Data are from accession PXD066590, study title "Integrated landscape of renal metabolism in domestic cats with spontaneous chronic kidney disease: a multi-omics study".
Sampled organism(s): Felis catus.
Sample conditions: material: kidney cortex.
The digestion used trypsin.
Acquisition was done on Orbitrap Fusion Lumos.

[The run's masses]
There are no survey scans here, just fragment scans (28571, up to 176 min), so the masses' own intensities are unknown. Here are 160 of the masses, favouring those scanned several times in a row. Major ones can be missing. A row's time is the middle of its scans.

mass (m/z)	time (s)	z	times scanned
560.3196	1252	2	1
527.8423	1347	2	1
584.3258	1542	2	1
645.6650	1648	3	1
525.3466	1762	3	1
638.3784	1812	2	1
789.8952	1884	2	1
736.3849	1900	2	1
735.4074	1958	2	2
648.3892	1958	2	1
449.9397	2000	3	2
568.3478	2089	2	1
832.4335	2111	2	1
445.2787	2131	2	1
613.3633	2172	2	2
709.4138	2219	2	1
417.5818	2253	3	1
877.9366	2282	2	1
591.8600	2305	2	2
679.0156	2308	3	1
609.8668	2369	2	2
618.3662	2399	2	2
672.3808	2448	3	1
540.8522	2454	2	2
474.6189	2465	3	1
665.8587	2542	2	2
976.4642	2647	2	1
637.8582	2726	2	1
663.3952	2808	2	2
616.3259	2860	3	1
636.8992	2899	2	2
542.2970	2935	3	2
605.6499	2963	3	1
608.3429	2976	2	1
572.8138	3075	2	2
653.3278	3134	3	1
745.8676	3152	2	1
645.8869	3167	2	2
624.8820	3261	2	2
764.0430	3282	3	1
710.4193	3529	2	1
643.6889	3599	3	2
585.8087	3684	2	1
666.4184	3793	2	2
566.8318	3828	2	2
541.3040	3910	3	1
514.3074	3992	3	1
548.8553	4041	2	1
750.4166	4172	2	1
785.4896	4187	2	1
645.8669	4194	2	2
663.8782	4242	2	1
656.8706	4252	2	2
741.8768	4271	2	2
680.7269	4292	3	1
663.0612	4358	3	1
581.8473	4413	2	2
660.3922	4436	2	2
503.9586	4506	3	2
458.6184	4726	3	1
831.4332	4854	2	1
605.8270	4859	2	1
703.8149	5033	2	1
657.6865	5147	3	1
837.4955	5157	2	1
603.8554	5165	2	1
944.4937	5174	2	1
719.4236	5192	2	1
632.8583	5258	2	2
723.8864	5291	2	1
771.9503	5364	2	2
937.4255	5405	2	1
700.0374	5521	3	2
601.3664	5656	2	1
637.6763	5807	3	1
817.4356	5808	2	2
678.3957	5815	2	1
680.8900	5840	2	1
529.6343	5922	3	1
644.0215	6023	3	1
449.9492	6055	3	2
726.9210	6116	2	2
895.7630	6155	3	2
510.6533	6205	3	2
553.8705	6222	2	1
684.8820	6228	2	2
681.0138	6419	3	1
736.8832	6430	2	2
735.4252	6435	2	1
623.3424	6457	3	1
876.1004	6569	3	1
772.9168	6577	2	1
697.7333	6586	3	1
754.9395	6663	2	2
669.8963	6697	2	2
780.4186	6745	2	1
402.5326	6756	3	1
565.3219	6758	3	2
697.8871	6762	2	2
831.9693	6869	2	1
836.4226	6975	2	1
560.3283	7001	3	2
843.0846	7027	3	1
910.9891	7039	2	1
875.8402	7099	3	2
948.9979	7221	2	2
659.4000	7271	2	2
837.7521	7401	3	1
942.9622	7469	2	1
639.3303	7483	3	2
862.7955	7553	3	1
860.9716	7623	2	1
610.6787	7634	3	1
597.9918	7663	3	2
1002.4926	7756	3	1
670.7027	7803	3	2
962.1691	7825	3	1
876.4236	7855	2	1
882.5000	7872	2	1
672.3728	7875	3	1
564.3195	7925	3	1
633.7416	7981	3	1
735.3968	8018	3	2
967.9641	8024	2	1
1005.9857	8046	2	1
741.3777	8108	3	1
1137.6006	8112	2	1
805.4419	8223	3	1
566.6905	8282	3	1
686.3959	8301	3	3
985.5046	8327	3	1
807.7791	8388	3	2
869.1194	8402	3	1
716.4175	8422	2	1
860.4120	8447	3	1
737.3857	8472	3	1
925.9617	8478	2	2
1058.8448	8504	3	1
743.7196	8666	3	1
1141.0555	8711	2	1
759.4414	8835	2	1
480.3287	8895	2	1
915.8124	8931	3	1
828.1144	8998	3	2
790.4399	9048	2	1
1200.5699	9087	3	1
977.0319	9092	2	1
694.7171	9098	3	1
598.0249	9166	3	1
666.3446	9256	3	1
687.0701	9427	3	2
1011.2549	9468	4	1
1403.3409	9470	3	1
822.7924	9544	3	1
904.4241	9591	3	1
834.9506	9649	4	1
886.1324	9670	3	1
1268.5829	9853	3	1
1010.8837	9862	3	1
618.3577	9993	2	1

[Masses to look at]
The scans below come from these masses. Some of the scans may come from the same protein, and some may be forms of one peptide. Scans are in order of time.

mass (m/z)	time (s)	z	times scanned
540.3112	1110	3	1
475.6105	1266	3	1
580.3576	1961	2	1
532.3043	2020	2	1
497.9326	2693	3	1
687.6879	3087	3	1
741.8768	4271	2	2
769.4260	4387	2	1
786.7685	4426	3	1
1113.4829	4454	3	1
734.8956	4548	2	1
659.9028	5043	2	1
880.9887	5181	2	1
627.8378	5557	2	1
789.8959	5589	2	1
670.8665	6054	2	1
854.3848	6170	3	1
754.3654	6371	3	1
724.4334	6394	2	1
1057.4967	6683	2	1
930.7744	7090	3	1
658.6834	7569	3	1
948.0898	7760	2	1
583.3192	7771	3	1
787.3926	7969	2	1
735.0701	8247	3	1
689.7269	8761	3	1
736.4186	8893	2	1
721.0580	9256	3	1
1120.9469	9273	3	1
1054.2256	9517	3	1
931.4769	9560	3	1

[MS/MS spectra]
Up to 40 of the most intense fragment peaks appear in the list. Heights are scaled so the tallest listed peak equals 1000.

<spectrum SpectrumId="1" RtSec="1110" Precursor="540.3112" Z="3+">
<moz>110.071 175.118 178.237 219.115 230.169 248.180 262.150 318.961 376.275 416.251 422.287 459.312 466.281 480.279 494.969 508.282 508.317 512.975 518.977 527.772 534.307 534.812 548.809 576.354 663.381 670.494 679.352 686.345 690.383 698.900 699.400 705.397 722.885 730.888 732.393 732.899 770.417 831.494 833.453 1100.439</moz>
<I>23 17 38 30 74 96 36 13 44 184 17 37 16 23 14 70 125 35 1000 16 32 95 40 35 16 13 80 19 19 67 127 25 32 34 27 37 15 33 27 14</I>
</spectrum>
Explained peaks:
mz,ion
376.275,y1
831.494,b3
416.251,b3 2+
480.279,b4 2+
548.809,b5 2+
459.312,y2-CH4SO
770.417,y4-H2O
518.977,prec-CH4SO 3+
534.307,prec-H2O 3+
110.071,immonium H
230.169,intact tag
Top candidate: [TMT6plex]-K[TMT6plex]EDQHM[Oxidation]K[TMT6plex] (confidence 0.90)
Protein: Biliverdin reductase (GLRX3, A0ABI7XIW9)

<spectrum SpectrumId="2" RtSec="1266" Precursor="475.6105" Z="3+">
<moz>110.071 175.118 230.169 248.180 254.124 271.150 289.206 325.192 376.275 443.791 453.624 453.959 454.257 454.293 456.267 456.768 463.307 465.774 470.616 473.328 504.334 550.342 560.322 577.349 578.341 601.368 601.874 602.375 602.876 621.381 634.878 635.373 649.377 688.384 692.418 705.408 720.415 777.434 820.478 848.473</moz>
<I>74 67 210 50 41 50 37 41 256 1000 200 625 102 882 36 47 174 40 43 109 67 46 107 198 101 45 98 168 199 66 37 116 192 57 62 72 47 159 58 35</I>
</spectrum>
Explained peaks:
mz,ion
376.275,y1
463.307,y2
577.349,y3
705.408,y5
271.150,b2
578.341,b5
649.377,b6
325.192,b6 2+
720.415,b7
777.434,b8
848.473,b9
688.384,y5-NH3
254.124,b2-NH3
550.342,a5
621.381,a6
692.418,a7
820.478,a9
230.169,intact tag
Top candidate: NRPPLAAGANSK[TMT6plex] (confidence 0.99)
Protein: Thymopoietin (TMPO, A0ABI7Z6B9)

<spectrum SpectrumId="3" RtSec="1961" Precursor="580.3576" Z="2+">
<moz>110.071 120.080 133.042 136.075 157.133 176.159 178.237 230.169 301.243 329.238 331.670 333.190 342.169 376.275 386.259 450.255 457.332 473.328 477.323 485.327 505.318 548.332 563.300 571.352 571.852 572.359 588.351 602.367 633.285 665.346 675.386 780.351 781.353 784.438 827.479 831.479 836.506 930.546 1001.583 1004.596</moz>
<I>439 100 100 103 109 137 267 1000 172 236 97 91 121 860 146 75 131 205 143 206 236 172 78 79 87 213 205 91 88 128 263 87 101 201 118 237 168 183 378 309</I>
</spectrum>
Explained peaks:
mz,ion
376.275,y1
588.351,y3
675.386,y4
831.479,y6
329.238,b1
386.259,b2
485.327,b3
572.359,b4
784.438,b6
301.243,a1
457.332,a3
571.352,prec-H2O 2+
230.169,intact tag
571.852,prec-H2O 2+ 13C
Top candidate: [TMT6plex]-VGVSPDK[TMT6plex] (confidence 0.95)
Protein: Glycine--tRNA ligase (A0ABI7YAH7)

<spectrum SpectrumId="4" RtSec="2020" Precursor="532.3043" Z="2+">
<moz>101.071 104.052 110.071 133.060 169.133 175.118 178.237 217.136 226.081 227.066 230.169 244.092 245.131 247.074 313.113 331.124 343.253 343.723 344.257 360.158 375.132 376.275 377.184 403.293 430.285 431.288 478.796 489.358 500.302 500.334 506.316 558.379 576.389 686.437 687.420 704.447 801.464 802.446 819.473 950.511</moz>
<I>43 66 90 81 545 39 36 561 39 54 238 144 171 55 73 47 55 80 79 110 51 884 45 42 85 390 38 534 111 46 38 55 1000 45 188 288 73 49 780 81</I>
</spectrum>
Explained peaks:
mz,ion
376.275,y1
489.358,y2
576.389,y3
704.447,y4
819.473,y5
950.511,y6
245.131,b2
360.158,b3
558.379,y3-H2O
686.437,y4-H2O
687.420,y4-NH3
343.723,y4-H2O 2+
801.464,y5-H2O
802.446,y5-NH3
217.136,a2
244.092,int DQ
247.074,int MD
313.113,int DQS-H2O
331.124,int DQS
375.132,int MDQ
101.071,immonium Q
104.052,immonium M
230.169,intact tag
Top candidate: LMDQSLK[TMT6plex] (confidence 0.99)
Protein: Tropomyosin 3 (TPM3, A0ABI7ZJ59)

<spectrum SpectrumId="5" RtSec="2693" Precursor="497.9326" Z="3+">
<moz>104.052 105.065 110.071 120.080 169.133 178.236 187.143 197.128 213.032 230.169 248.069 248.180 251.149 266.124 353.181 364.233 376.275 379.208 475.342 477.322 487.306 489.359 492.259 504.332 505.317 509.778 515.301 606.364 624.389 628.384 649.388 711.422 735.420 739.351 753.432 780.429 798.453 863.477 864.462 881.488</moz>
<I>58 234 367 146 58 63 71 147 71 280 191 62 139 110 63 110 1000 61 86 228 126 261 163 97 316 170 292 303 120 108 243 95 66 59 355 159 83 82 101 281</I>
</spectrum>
Explained peaks:
mz,ion
376.275,y1
505.317,y2
606.364,y3
753.432,y4
881.488,y5
509.778,y6 2+
248.069,b2
739.351,b6
487.306,y2-H2O
735.420,y4-H2O
863.477,y5-H2O
864.462,y5-NH3
492.259,prec-NH3 3+
251.149,int LH
266.124,int HQ
364.233,int LLH
379.208,int LHQ
110.071,immonium H
120.080,immonium F
230.169,intact tag
Top candidate: SC[Carbamidomethyl]LLHQFTEK[TMT6plex] (confidence 0.99)
Protein: Ras-related protein Rab-14 (A0ABI7X389)

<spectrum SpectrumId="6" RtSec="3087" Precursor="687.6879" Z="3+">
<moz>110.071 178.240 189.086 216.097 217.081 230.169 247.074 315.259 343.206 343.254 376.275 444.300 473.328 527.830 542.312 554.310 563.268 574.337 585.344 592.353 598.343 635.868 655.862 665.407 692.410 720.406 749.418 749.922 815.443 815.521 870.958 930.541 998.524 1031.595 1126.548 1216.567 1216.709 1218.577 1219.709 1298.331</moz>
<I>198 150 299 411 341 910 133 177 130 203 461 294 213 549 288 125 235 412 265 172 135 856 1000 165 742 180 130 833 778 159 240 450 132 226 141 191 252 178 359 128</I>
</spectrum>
Explained peaks: nothing assigned
Top candidate: no reliable match

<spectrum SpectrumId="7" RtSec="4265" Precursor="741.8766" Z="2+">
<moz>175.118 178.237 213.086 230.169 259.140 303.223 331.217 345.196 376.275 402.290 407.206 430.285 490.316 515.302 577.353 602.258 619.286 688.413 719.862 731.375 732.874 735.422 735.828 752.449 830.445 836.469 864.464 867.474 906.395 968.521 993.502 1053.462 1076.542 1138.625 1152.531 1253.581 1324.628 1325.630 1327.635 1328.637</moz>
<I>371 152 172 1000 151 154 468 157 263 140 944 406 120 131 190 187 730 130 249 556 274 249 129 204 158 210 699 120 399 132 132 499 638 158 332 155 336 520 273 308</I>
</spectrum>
Explained peaks:
mz,ion
175.118,y1
407.206,y3
619.286,y5
906.395,y8
1053.462,y9
1152.531,y10
331.217,b1
430.285,b2
577.353,b3
735.422,b5
864.464,b6
1076.542,b8
259.140,y2-NH3
602.258,y5-NH3
303.223,a1
402.290,a2
836.469,a6
732.874,prec-H2O 2+
213.086,int PD
230.169,intact tag
Top candidate: [TMT6plex]-TVFGTEPDMTR (confidence 0.99)
Protein: Peptidase M20 dimerisation domain-containing protein (CNDP1, A0ABI7X591)

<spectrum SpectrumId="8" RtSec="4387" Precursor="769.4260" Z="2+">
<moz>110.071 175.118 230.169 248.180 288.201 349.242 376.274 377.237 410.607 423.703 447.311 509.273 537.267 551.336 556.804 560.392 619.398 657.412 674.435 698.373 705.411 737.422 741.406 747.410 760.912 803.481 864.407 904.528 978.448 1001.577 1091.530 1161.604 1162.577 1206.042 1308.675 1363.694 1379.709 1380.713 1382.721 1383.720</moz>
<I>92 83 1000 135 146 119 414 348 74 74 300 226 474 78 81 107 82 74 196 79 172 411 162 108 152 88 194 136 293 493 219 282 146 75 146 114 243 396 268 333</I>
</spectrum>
Explained peaks:
mz,ion
376.274,y1
447.311,y2
560.392,y3
674.435,y4
803.481,y5
904.528,y6
1001.577,y7
1161.604,y8
377.237,b1
537.267,b2
864.407,b5
978.448,b6
1091.530,b7
1162.577,b8
657.412,y4-NH3
349.242,a1
509.273,a2
760.912,prec-NH3 2+
230.169,intact tag
Top candidate: [TMT6plex]-FC[Carbamidomethyl]PTENIAK[TMT6plex] (confidence 0.99)
Protein: Alpha-MPP (PMPCA, A0ABI8A4T2)

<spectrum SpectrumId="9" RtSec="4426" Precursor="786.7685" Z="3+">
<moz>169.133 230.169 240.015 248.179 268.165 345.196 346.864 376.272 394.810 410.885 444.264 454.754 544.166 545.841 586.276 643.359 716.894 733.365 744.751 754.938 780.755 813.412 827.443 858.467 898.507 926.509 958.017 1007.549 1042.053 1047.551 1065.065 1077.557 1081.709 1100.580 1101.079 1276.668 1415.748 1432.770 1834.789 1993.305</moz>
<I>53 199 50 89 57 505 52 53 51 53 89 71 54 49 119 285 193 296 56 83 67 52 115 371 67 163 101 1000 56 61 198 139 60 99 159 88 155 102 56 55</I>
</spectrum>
Explained peaks: nothing assigned
Top candidate: no confident match

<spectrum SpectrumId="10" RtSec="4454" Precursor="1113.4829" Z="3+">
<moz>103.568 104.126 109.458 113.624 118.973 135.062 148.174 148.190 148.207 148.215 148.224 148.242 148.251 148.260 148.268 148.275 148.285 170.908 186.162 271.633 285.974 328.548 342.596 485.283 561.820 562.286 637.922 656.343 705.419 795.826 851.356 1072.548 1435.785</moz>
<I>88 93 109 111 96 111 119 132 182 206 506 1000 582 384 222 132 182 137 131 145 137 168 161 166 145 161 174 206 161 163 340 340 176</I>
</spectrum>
Explained peaks:
mz,ion
485.283,y4
656.343,y6
1072.548,y10
562.286,b3
851.356,b5
Top candidate: [TMT6plex]-C[Carbamidomethyl]TAC[Carbamidomethyl]EPGYTGQYC[Carbamidomethyl]EQC[Carbamidomethyl]APGYVGNPNVR with an M+1 precursor (confidence 0.60)
Protein: Heparan sulfate proteoglycan 2 (HSPG2, A0ABI8AJ26), if the peptide is right

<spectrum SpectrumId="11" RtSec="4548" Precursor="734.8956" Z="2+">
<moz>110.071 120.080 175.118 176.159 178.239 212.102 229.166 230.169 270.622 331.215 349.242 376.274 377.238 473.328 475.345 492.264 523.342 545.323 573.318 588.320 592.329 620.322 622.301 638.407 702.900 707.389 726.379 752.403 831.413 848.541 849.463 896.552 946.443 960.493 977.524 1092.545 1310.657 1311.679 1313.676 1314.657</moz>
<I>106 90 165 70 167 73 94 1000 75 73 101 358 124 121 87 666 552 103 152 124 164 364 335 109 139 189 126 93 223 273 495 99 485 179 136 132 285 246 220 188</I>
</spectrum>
Explained peaks:
mz,ion
376.274,y1
523.342,y2
849.463,y5
977.524,y6
1092.545,y7
377.238,b1
492.264,b2
620.322,b3
831.413,b5
946.443,b6
960.493,y6-NH3
349.242,a1
592.329,a3
726.379,prec-NH3 2+
212.102,int PN
120.080,immonium F
230.169,intact tag
Top candidate: [TMT6plex]-FDQPNDFK[TMT6plex] (confidence 0.99)
Protein: Heparan sulfate proteoglycan 2 (HSPG2, A0ABI8AJ26)

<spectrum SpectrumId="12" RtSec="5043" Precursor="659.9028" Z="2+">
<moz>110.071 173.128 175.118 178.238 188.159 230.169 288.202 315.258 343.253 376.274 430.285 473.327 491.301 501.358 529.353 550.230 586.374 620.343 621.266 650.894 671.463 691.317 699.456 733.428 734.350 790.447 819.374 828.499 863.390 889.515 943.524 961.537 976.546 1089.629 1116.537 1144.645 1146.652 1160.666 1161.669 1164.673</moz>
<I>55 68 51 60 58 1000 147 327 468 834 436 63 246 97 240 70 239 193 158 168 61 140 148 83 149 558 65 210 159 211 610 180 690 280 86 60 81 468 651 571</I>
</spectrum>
Explained peaks:
mz,ion
376.274,y1
491.301,y2
620.343,y3
733.428,y4
790.447,y5
889.515,y6
976.546,y7
343.253,b1
430.285,b2
529.353,b3
586.374,b4
699.456,b5
828.499,b6
943.524,b7
315.258,a1
501.358,a3
671.463,a5
650.894,prec-H2O 2+
230.169,intact tag
Top candidate: [TMT6plex]-LSVGLEDK[TMT6plex] (confidence 0.99)
Protein: Cystathionine gamma-lyase (CTH, A0ABI7Y2U1)

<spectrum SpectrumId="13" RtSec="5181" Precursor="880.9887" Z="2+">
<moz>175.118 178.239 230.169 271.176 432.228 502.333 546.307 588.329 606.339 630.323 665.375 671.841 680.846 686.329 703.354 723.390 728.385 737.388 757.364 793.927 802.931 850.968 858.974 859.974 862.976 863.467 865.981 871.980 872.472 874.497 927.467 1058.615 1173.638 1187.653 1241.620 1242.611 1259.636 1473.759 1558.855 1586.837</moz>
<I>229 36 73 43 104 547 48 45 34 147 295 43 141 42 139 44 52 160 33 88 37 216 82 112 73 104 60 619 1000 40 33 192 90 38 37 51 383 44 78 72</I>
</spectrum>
Explained peaks:
mz,ion
175.118,y1
502.333,y4
874.497,y8
1058.615,y10
1173.638,y11
665.375,y12 2+
432.228,b2
588.329,b3
703.354,b4
1259.636,b10
630.323,b10 2+
680.846,b11 2+
1473.759,b12
737.388,b12 2+
793.927,b13 2+
271.176,y2-NH3
686.329,b4-NH3
757.364,b5-NH3
927.467,b7-NH3
1241.620,b10-H2O
1242.611,b10-NH3
671.841,b11-H2O 2+
728.385,b12-H2O 2+
871.980,prec-H2O 2+
872.472,prec-NH3 2+
230.169,intact tag
Top candidate: [TMT6plex]-SDRDALGISDTLIR (confidence 0.99)
Protein: Cystathionine gamma-lyase (CTH, A0ABI7Y2U1)

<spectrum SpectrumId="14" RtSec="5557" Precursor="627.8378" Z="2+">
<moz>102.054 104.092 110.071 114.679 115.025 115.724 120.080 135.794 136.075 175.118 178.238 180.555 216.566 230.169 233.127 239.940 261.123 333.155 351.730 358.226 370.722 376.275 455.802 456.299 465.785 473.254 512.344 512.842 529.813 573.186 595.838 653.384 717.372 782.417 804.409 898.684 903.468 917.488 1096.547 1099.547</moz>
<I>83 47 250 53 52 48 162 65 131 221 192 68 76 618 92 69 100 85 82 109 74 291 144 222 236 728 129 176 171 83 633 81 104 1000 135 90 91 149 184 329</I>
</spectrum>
Explained peaks:
mz,ion
175.118,y1
782.417,y6
358.226,b1
473.254,b2
804.409,b5
917.488,b6
120.080,immonium F
136.075,immonium Y
230.169,intact tag
Top candidate: [TMT6plex]-QDPSFLYR (confidence 0.95)
Protein: Adaptor related protein complex 5 subunit zeta 1 (AP5Z1, A0ABI7WGK7)

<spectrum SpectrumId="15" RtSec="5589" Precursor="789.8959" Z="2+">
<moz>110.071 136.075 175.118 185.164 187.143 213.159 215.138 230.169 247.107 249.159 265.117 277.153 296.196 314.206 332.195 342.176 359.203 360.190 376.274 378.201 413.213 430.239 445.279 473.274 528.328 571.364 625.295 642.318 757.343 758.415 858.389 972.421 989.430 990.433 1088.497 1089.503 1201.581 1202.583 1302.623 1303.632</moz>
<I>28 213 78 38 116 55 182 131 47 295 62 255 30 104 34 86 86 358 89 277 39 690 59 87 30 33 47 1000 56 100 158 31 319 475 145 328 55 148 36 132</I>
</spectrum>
Explained peaks:
mz,ion
175.118,y1
359.203,y3
430.239,y4
642.318,y6
757.343,y7
858.389,y8
989.430,y9
1088.497,y10
1201.581,y11
1302.623,y12
277.153,b2
378.201,b3
342.176,y3-NH3
413.213,y4-NH3
625.295,y6-NH3
360.190,b3-H2O
473.274,b4-H2O
249.159,a2
185.164,int LV-CO
187.143,int TL-CO
213.159,int LV
215.138,int TL
247.107,int YT-H2O
265.117,int YT
296.196,int TLV-H2O
314.206,int TLV
136.075,immonium Y
Top candidate: LYTLVMTDPDAPSR (confidence 0.99)
Protein: Phosphatidylethanolamine-binding protein 1 (PEBP1, A0ABI7Z938)

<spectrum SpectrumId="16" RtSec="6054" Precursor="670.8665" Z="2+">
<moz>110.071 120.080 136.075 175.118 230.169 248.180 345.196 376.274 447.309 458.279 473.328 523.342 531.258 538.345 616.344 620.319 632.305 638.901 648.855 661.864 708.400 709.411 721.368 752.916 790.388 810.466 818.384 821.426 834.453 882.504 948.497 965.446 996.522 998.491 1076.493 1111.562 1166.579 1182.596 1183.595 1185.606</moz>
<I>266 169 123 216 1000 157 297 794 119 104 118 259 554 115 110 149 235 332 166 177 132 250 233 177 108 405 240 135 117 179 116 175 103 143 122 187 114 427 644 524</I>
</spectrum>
Explained peaks:
mz,ion
376.274,y1
523.342,y2
810.466,y4
996.522,y6
345.196,b1
531.258,b3
632.305,b4
818.384,b5
965.446,b6
790.388,a5
120.080,immonium F
230.169,intact tag
Top candidate: [TMT6plex]-DADTWFK[TMT6plex] (confidence 0.99)
Protein: Protein S100 (S100A8, A0ABI7WQM1)

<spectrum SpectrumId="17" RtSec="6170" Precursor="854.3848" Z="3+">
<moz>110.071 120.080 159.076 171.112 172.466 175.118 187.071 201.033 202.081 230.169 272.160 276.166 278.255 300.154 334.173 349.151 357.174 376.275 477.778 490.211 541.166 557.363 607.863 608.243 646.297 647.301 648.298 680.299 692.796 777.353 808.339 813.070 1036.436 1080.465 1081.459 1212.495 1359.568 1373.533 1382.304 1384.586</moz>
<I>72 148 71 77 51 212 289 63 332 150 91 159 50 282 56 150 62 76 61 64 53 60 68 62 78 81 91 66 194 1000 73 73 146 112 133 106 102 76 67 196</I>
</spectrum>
Explained peaks:
mz,ion
175.118,y1
276.166,y2
680.299,y6
490.211,y9 2+
1036.436,y10
1384.586,y13
692.796,y13 2+
187.071,b2
300.154,b3
777.353,b7
159.076,a2
272.160,a3
171.112,int LG
608.243,int PNHGSD
110.071,immonium H
120.080,immonium F
Top candidate: GELLGC[Carbamidomethyl]FGLTEPNHGSDPGSMETR (confidence 0.90)
Protein: Glutaryl-CoA dehydrogenase, mitochondrial (GCDH, A0ABI8ART4)

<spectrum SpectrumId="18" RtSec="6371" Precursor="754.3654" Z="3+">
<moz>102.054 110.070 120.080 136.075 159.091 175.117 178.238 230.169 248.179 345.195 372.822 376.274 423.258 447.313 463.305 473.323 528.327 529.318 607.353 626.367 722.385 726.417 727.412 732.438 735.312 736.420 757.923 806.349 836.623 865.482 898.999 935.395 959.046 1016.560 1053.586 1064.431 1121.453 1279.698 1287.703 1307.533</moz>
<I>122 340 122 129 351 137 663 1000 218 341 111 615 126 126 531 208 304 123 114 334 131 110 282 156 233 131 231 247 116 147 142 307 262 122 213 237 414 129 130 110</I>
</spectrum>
Explained peaks:
mz,ion
376.274,y1
463.305,y2
626.367,y3
727.412,y4
735.312,b4
806.349,b5
935.395,b6
1064.431,b7
1121.453,b8
1307.533,b9
102.054,immonium E
136.075,immonium Y
159.091,immonium W
230.169,intact tag
Top candidate: [TMT6plex]-SEC[Carbamidomethyl]EAEEGWNLTYSK[TMT6plex] (confidence 0.99)
Protein: START domain-containing protein (STARD10, A0ABI7ZHJ0)

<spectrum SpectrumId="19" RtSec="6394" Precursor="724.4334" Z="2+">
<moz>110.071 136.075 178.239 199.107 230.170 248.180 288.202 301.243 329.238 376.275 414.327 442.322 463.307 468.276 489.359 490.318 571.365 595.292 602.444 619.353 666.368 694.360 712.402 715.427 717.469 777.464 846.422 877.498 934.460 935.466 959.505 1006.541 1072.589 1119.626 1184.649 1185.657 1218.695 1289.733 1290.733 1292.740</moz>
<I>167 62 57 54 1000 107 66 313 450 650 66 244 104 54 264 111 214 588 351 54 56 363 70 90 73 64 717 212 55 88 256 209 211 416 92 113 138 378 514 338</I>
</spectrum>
Explained peaks:
mz,ion
376.275,y1
489.359,y2
602.444,y3
717.469,y4
877.498,y5
1006.541,y6
1119.626,y7
329.238,b1
442.322,b2
571.365,b3
846.422,b5
959.505,b6
1072.589,b7
301.243,a1
414.327,a2
715.427,prec-H2O 2+
230.170,intact tag
Top candidate: [TMT6plex]-VLEC[Carbamidomethyl]DIIK[TMT6plex] (confidence 0.99)
Protein: RNA binding motif protein 14 (RBM14, A0ABI8ARP9)

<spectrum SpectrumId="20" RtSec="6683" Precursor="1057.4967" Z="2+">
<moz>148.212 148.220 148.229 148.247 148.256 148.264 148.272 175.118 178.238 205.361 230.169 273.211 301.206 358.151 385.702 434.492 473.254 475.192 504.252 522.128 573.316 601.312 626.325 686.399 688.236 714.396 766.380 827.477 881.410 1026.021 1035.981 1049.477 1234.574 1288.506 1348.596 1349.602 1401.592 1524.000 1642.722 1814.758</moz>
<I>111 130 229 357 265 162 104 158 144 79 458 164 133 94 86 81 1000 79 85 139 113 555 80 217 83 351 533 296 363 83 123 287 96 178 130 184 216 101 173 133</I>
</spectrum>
Explained peaks:
mz,ion
175.118,y1
504.252,y5
766.380,y7
881.410,y8
301.206,b1
473.254,b3
601.312,b4
714.396,b5
827.477,b6
1348.596,b10
273.211,a1
573.316,a4
686.399,a5
522.128,int C[Carbamidomethyl]MDD
230.169,intact tag
1349.602,b10 13C
Top candidate: [TMT6plex]-AGDQIIC[Carbamidomethyl]MDDVYGGTNR (confidence 0.99)
Protein: Cystathionine gamma-lyase (CTH, A0ABI7Y2U1)

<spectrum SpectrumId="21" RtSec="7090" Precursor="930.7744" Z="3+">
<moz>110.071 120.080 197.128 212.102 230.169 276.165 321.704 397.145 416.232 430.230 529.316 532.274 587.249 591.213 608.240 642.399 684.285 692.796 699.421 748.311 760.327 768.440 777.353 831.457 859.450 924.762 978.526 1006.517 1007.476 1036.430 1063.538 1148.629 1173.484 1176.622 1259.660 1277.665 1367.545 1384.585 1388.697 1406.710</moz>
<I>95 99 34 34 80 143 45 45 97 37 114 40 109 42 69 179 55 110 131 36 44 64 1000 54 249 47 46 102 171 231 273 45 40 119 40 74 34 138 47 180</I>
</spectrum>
Relative to scan 17, this peptide measures about 229.17 Da heavier. Shared peaks include that scan's y2, y10, y13 and y13 2+. Shifted by that mass: scan 17's b2 to 416.232, b3 to 529.316, b7 to 1006.517.
Explained peaks:
mz,ion
276.165,y2
777.353,y7
1036.430,y10
1173.484,y11
587.249,y11 2+
1384.585,y13
692.796,y13 2+
416.232,b2
529.316,b3
642.399,b4
699.421,b5
859.450,b6
1006.517,b7
1063.538,b8
1176.622,b9
1277.665,b10
1406.710,b11
1007.476,b17 2+
760.327,y7-NH3
684.285,y13-NH3 2+
748.311,y14-H2O 2+
1259.660,b10-H2O
1388.697,b11-H2O
831.457,a6
978.526,a7
1148.629,a9
924.762,prec-H2O 3+
212.102,int PN
397.145,int HGSD
608.240,int PNHGSD
110.071,immonium H
120.080,immonium F
230.169,intact tag
Top candidate: [TMT6plex]-GELLGC[Carbamidomethyl]FGLTEPNHGSDPGSMETR (confidence 0.99)
Protein: Glutaryl-CoA dehydrogenase, mitochondrial (GCDH, A0ABI8ART4)

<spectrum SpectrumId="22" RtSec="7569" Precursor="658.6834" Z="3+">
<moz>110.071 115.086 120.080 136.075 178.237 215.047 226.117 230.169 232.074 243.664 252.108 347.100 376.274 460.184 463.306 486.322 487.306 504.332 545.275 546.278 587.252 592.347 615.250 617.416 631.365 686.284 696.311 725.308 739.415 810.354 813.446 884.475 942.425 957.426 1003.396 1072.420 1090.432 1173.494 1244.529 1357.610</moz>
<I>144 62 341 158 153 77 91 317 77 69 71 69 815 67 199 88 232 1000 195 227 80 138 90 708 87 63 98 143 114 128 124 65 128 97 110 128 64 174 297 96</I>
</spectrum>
Explained peaks:
mz,ion
376.274,y1
504.332,y2
617.416,y3
232.074,b2
347.100,b3
460.184,b4
696.311,b6
810.354,b7
957.426,b8
1173.494,b10
587.252,b10 2+
1244.529,b11
1357.610,b12
486.322,y2-H2O
487.306,y2-NH3
252.108,int HN
110.071,immonium H
120.080,immonium F
230.169,intact tag
Top candidate: AC[Carbamidomethyl]DLVHNFTDAIIQK[TMT6plex] (confidence 0.99)
Protein: Uncharacterized protein (A0ABI8ALF3)

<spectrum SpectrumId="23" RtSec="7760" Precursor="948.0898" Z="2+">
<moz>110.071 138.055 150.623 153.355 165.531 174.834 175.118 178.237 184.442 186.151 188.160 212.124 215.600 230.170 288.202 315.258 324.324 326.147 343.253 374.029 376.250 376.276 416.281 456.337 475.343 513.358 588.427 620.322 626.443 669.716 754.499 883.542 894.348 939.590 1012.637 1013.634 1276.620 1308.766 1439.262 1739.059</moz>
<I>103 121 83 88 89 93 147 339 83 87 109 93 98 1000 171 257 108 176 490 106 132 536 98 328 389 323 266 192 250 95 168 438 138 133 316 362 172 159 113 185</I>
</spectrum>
Explained peaks:
mz,ion
376.276,y1
475.343,y2
588.427,y3
1012.637,y7
343.253,b1
456.337,b2
513.358,b3
626.443,b4
754.499,b5
883.542,b6
315.258,a1
326.147,int PNN
230.170,intact tag
1013.634,y7 13C
Top candidate: [TMT6plex]-ILGIQEPNNVIVK[TMT6plex] (confidence 0.99)
Protein: P-type domain-containing protein (MGAM, A0ABI7Z024)

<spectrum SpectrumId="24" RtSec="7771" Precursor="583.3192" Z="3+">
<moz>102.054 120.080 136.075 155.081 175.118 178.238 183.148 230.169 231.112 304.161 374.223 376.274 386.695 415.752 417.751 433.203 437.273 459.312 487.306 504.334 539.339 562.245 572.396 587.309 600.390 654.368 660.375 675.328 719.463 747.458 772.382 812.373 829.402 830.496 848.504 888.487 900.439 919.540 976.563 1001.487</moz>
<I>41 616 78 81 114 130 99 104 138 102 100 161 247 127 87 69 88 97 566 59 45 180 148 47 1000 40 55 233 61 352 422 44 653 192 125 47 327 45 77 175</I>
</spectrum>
Explained peaks:
mz,ion
175.118,y1
304.161,y2
433.203,y3
562.245,y4
675.328,y5
772.382,y6
386.695,y6 2+
829.402,y7
900.439,y8
1001.487,y9
374.223,b2
487.306,b3
600.390,b4
747.458,b5
848.504,b6
919.540,b7
976.563,b8
812.373,y7-NH3
830.496,b6-H2O
459.312,a3
572.396,a4
719.463,a5
155.081,int GP
102.054,immonium E
120.080,immonium F
230.169,intact tag
Top candidate: [TMT6plex]-GSLLFTAGPLEEER (confidence 0.99)
Protein: Biliverdin reductase (GLRX3, A0ABI7XIW9)

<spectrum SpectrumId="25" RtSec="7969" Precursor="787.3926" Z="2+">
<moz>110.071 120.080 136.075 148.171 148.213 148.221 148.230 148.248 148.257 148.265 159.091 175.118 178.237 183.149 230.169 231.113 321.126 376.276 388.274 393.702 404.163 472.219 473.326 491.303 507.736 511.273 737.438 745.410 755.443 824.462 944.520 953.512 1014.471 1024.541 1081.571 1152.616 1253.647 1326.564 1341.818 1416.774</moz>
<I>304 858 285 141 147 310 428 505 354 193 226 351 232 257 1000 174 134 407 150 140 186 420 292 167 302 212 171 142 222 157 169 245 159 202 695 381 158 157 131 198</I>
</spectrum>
Explained peaks:
mz,ion
175.118,y1
511.273,y4
737.438,y6
824.462,y7
953.512,y8
1024.541,y9
1081.571,y10
1152.616,y11
1253.647,y12
321.126,b2
404.163,b3-H2O
110.071,immonium H
120.080,immonium F
Top candidate: [Acetyl]-MFTAGAESLLHQAR (confidence 0.99)
Protein: Adaptor related protein complex 5 subunit zeta 1 (AP5Z1, A0ABI7WGK7)

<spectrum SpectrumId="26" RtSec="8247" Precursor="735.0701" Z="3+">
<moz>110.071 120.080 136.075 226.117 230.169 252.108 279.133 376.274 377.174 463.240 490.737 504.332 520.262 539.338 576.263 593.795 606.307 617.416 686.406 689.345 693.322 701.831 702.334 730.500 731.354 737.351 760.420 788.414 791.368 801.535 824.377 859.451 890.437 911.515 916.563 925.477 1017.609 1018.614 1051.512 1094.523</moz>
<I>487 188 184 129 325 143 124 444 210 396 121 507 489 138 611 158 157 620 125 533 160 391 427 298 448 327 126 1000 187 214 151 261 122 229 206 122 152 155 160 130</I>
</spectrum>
Against scan 22, the neutral mass is about 229.16 Da heavier. The peaks in common include scan 22's y1, y2 and y3. Moved by the same mass, divided by the ion's charge: scan 22's b3 to 576.263, b4 to 689.345, b6 to 925.477, b10 2+ to 701.831.
Explained peaks:
mz,ion
376.274,y1
504.332,y2
617.416,y3
730.500,y4
801.535,y5
916.563,y6
1017.609,y7
576.263,b3
689.345,b4
788.414,b5
925.477,b6
463.240,b6 2+
520.262,b7 2+
593.795,b8 2+
701.831,b10 2+
737.351,b11 2+
693.322,b10-NH3 2+
760.420,a5
252.108,int HN
110.071,immonium H
120.080,immonium F
230.169,intact tag
702.334,b10 2+ 13C
1018.614,y7 13C
Top candidate: [TMT6plex]-AC[Carbamidomethyl]DLVHNFTDAIIQK[TMT6plex] (confidence 0.99)
Protein: Uncharacterized protein (A0ABI8ALF3)

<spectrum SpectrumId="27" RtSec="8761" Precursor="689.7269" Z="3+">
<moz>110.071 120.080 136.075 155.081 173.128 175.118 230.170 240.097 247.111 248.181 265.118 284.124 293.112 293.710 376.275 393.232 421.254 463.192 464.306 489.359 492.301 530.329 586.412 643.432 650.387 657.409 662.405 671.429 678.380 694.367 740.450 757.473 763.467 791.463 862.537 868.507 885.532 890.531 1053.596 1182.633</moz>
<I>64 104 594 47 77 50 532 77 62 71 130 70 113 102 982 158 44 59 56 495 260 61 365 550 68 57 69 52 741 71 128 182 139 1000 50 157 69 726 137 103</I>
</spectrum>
Explained peaks:
mz,ion
376.275,y1
489.359,y2
586.412,y3
293.710,y3 2+
643.432,y4
757.473,y5
885.532,y6
393.232,b1
492.301,b2
678.380,b3
791.463,b4
890.531,b5
1053.596,b6
1182.633,b7
740.450,y5-NH3
868.507,y6-NH3
464.306,a2
650.387,a3
763.467,a4
862.537,a5
155.081,int GP
265.118,int YE-CO
293.112,int YE
136.075,immonium Y
230.170,intact tag
Top candidate: [TMT6plex]-YVWLVYEQNGPLK[TMT6plex] (confidence 0.99)
Protein: Phosphatidylethanolamine-binding protein 1 (PEBP1, A0ABI7Z938)

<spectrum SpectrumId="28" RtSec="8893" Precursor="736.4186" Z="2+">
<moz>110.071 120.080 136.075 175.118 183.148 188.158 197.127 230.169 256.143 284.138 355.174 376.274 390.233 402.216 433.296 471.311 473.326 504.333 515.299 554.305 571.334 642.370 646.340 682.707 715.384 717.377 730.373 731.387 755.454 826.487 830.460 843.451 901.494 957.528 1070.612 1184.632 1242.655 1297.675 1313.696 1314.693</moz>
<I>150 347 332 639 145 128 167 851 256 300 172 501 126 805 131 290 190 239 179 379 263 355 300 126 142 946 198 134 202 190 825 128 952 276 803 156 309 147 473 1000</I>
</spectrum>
Explained peaks:
mz,ion
175.118,y1
571.334,y4
642.370,y5
755.454,y6
826.487,y7
957.528,y8
1070.612,y9
402.216,b2
515.299,b3
646.340,b4
717.377,b5
830.460,b6
901.494,b7
1184.632,b9
554.305,y4-NH3
256.143,int PW-CO
284.138,int PW
355.174,int APW
230.169,intact tag
Top candidate: [TMT6plex]-GDIMAIAPWIR (confidence 0.99)
Protein: Solute carrier family 23 member 1 (SLC23A1, A0ABI7ZQD3)

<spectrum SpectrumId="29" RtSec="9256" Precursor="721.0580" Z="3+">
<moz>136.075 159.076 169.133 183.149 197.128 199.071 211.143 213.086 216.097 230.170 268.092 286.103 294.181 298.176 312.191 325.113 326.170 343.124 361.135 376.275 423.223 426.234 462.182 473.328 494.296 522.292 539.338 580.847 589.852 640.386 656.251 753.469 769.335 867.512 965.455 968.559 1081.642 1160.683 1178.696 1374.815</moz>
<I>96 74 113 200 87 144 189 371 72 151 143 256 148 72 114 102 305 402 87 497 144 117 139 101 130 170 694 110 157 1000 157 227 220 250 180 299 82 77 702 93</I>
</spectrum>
Explained peaks:
mz,ion
376.275,y1
539.338,y2
640.386,y3
753.469,y4
867.512,y5
968.559,y6
1081.642,y7
1178.696,y8
589.852,y8 2+
1374.815,y10
361.135,b4
462.182,b5
1160.683,y8-H2O
580.847,y8-H2O 2+
199.071,b2-H2O
286.103,b3-H2O
343.124,b4-H2O
656.251,b7-H2O
769.335,b8-H2O
965.455,b10-H2O
159.076,int GT
169.133,int PV-CO
183.149,int LP-CO
197.128,int PV
211.143,int LP
213.086,int PD
216.097,int TN
294.181,int PVP
312.191,int PLT
326.170,int PDL
423.223,int PDLP
426.234,int PLTN
522.292,int PDLPV
136.075,immonium Y
230.170,intact tag
Top candidate: [Acetyl]-SSSGTPDLPVPLTNLTYK[TMT6plex] (confidence 0.99)
Protein: Aldehyde dehydrogenase domain-containing protein (ALDH1A1, A0ABI7Y9T4)

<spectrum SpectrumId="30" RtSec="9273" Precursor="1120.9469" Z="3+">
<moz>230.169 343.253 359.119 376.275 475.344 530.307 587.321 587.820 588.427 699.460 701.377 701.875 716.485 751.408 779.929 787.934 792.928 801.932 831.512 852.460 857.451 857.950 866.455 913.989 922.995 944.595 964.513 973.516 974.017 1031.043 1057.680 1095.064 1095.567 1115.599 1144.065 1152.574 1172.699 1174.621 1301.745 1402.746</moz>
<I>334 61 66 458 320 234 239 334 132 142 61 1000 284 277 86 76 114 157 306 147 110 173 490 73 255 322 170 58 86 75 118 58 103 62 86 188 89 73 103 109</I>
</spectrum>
Explained peaks:
mz,ion
376.275,y1
475.344,y2
588.427,y3
716.485,y4
831.512,y5
1057.680,y7
1172.699,y8
1301.745,y9
343.253,b1
587.321,b3
530.307,b5 2+
587.820,b6 2+
1402.746,b8
701.875,b8 2+
751.408,b9 2+
801.932,b10 2+
866.455,b11 2+
922.995,b12 2+
973.516,b13 2+
1095.064,b15 2+
1152.574,b16 2+
699.460,y4-NH3
792.928,b10-H2O 2+
857.451,b11-H2O 2+
913.989,b12-H2O 2+
964.513,b13-H2O 2+
1144.065,b16-NH3 2+
359.119,int NED
230.169,intact tag
857.950,b11-H2O 2+ 13C
974.017,b13 2+ 13C
1095.567,b15 2+ 13C
Top candidate: [TMT6plex]-LEDK[TMT6plex]DDLDVTELTNEDLLDQLVK[TMT6plex] (confidence 0.99)
Protein: Thymopoietin (TMPO, A0ABI7Z6B9)

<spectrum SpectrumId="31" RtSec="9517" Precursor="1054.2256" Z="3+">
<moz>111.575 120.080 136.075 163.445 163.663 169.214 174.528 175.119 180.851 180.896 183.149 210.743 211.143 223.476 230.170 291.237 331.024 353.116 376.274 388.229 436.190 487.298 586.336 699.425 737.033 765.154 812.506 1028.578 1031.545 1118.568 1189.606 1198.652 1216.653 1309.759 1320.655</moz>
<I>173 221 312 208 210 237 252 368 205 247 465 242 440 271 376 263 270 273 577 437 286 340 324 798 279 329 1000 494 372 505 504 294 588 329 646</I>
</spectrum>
Explained peaks:
mz,ion
175.119,y1
388.229,y3
487.298,y4
1031.545,y9
1118.568,y10
1189.606,y11
1320.655,y12
586.336,b4
699.425,b5
812.506,b6
1028.578,b8
1216.653,b10
1198.652,b10-H2O
183.149,int PI-CO
211.143,int PI
230.170,intact tag
Top candidate: [TMT6plex]-IDGAIISESTPIAETIMASSNETLVVNR (confidence 0.90)
Protein: Thymopoietin (TMPO, A0ABI7Z6B9)

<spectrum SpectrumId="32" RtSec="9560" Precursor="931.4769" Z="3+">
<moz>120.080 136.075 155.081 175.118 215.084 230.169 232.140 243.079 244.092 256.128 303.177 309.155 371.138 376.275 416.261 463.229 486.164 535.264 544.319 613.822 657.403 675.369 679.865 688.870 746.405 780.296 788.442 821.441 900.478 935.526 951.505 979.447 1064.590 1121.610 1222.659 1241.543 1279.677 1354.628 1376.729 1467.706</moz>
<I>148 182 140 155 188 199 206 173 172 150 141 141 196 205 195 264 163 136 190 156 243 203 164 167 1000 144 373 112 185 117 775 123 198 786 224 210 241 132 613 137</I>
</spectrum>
Explained peaks:
mz,ion
175.118,y1
535.264,y4
979.447,y8
1241.543,y10
1354.628,y11
1467.706,y12
675.369,b4
746.405,b5
900.478,b7
120.080,immonium F
230.169,intact tag
Top candidate: [TMT6plex]-VC[Carbamidomethyl]SVAPGPQTVLIFDELSDSLC[Carbamidomethyl]R (confidence 0.90)
Protein: Peptidase M3A/M3B catalytic domain-containing protein (MIPEP, A0ABI7YP33)

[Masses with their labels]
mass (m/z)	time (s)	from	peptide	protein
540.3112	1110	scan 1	[TMT6plex]-K[TMT6plex]EDQHM[Oxidation]K[TMT6plex]	GLRX3
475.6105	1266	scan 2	NRPPLAAGANSK[TMT6plex]	TMPO
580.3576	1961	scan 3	[TMT6plex]-VGVSPDK[TMT6plex]	Glycine--tRNA ligase (A0ABI7YAH7)
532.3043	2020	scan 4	LMDQSLK[TMT6plex]	TPM3
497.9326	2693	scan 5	SC[Carbamidomethyl]LLHQFTEK[TMT6plex]	Ras-related protein Rab-14 (A0ABI7X389)
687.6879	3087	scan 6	unassigned	-
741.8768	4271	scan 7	[TMT6plex]-TVFGTEPDMTR	CNDP1
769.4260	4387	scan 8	[TMT6plex]-FC[Carbamidomethyl]PTENIAK[TMT6plex]	PMPCA
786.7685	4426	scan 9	unassigned	-
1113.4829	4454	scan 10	[TMT6plex]-C[Carbamidomethyl]TAC[Carbamidomethyl]EPGYTGQYC[Carbamidomethyl]EQC[Carbamidomethyl]APGYVGNPNVR with an M+1 precursor (uncertain)	HSPG2, if the peptide is right
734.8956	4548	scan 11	[TMT6plex]-FDQPNDFK[TMT6plex]	HSPG2
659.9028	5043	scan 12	[TMT6plex]-LSVGLEDK[TMT6plex]	CTH
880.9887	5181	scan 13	[TMT6plex]-SDRDALGISDTLIR	CTH
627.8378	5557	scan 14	[TMT6plex]-QDPSFLYR	AP5Z1
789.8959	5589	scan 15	LYTLVMTDPDAPSR	PEBP1
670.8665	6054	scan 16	[TMT6plex]-DADTWFK[TMT6plex]	S100A8
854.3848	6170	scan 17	GELLGC[Carbamidomethyl]FGLTEPNHGSDPGSMETR	GCDH
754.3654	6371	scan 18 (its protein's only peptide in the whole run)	[TMT6plex]-SEC[Carbamidomethyl]EAEEGWNLTYSK[TMT6plex]	STARD10 (rests on one peptide)
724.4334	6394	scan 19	[TMT6plex]-VLEC[Carbamidomethyl]DIIK[TMT6plex]	RBM14
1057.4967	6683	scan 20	[TMT6plex]-AGDQIIC[Carbamidomethyl]MDDVYGGTNR	CTH
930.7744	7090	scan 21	[TMT6plex]-GELLGC[Carbamidomethyl]FGLTEPNHGSDPGSMETR	GCDH
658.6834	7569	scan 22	AC[Carbamidomethyl]DLVHNFTDAIIQK[TMT6plex]	Uncharacterized protein (A0ABI8ALF3)
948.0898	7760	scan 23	[TMT6plex]-ILGIQEPNNVIVK[TMT6plex]	MGAM
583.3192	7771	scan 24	[TMT6plex]-GSLLFTAGPLEEER	GLRX3
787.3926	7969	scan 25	[Acetyl]-MFTAGAESLLHQAR	AP5Z1
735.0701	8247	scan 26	[TMT6plex]-AC[Carbamidomethyl]DLVHNFTDAIIQK[TMT6plex]	Uncharacterized protein (A0ABI8ALF3)
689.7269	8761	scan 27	[TMT6plex]-YVWLVYEQNGPLK[TMT6plex]	PEBP1
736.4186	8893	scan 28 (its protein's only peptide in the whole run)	[TMT6plex]-GDIMAIAPWIR	SLC23A1 (rests on one peptide)
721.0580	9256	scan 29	[Acetyl]-SSSGTPDLPVPLTNLTYK[TMT6plex]	ALDH1A1
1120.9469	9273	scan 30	[TMT6plex]-LEDK[TMT6plex]DDLDVTELTNEDLLDQLVK[TMT6plex]	TMPO
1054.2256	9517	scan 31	[TMT6plex]-IDGAIISESTPIAETIMASSNETLVVNR	TMPO
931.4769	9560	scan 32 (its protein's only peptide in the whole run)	[TMT6plex]-VC[Carbamidomethyl]SVAPGPQTVLIFDELSDSLC[Carbamidomethyl]R	MIPEP (rests on one peptide)

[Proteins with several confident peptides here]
- Scans 1 and 24: 2 peptides of Biliverdin reductase (GLRX3, A0ABI7XIW9). These scans cover residues 148-161 and 194-200 of its 303 residues.
- Scans 2, 30 and 31: 3 peptides of Thymopoietin (TMPO, A0ABI7Z6B9). These scans cover residues 49-60, 104-126 and 230-257 of its 414 residues.
- Scans 12, 13 and 20: 3 peptides of Cystathionine gamma-lyase (CTH, A0ABI7Y2U1). These scans cover residues 103-119 and 362-383 of its 405 residues.
- Scans 14 and 25: 2 peptides of Adaptor related protein complex 5 subunit zeta 1 (AP5Z1, A0ABI7WGK7). These scans cover residues 1-14 and 339-346 of its 822 residues.
- Scans 15 and 27: 2 peptides of Phosphatidylethanolamine-binding protein 1 (PEBP1, A0ABI7Z938). These scans cover residues 106-119 and 163-175 of its 230 residues.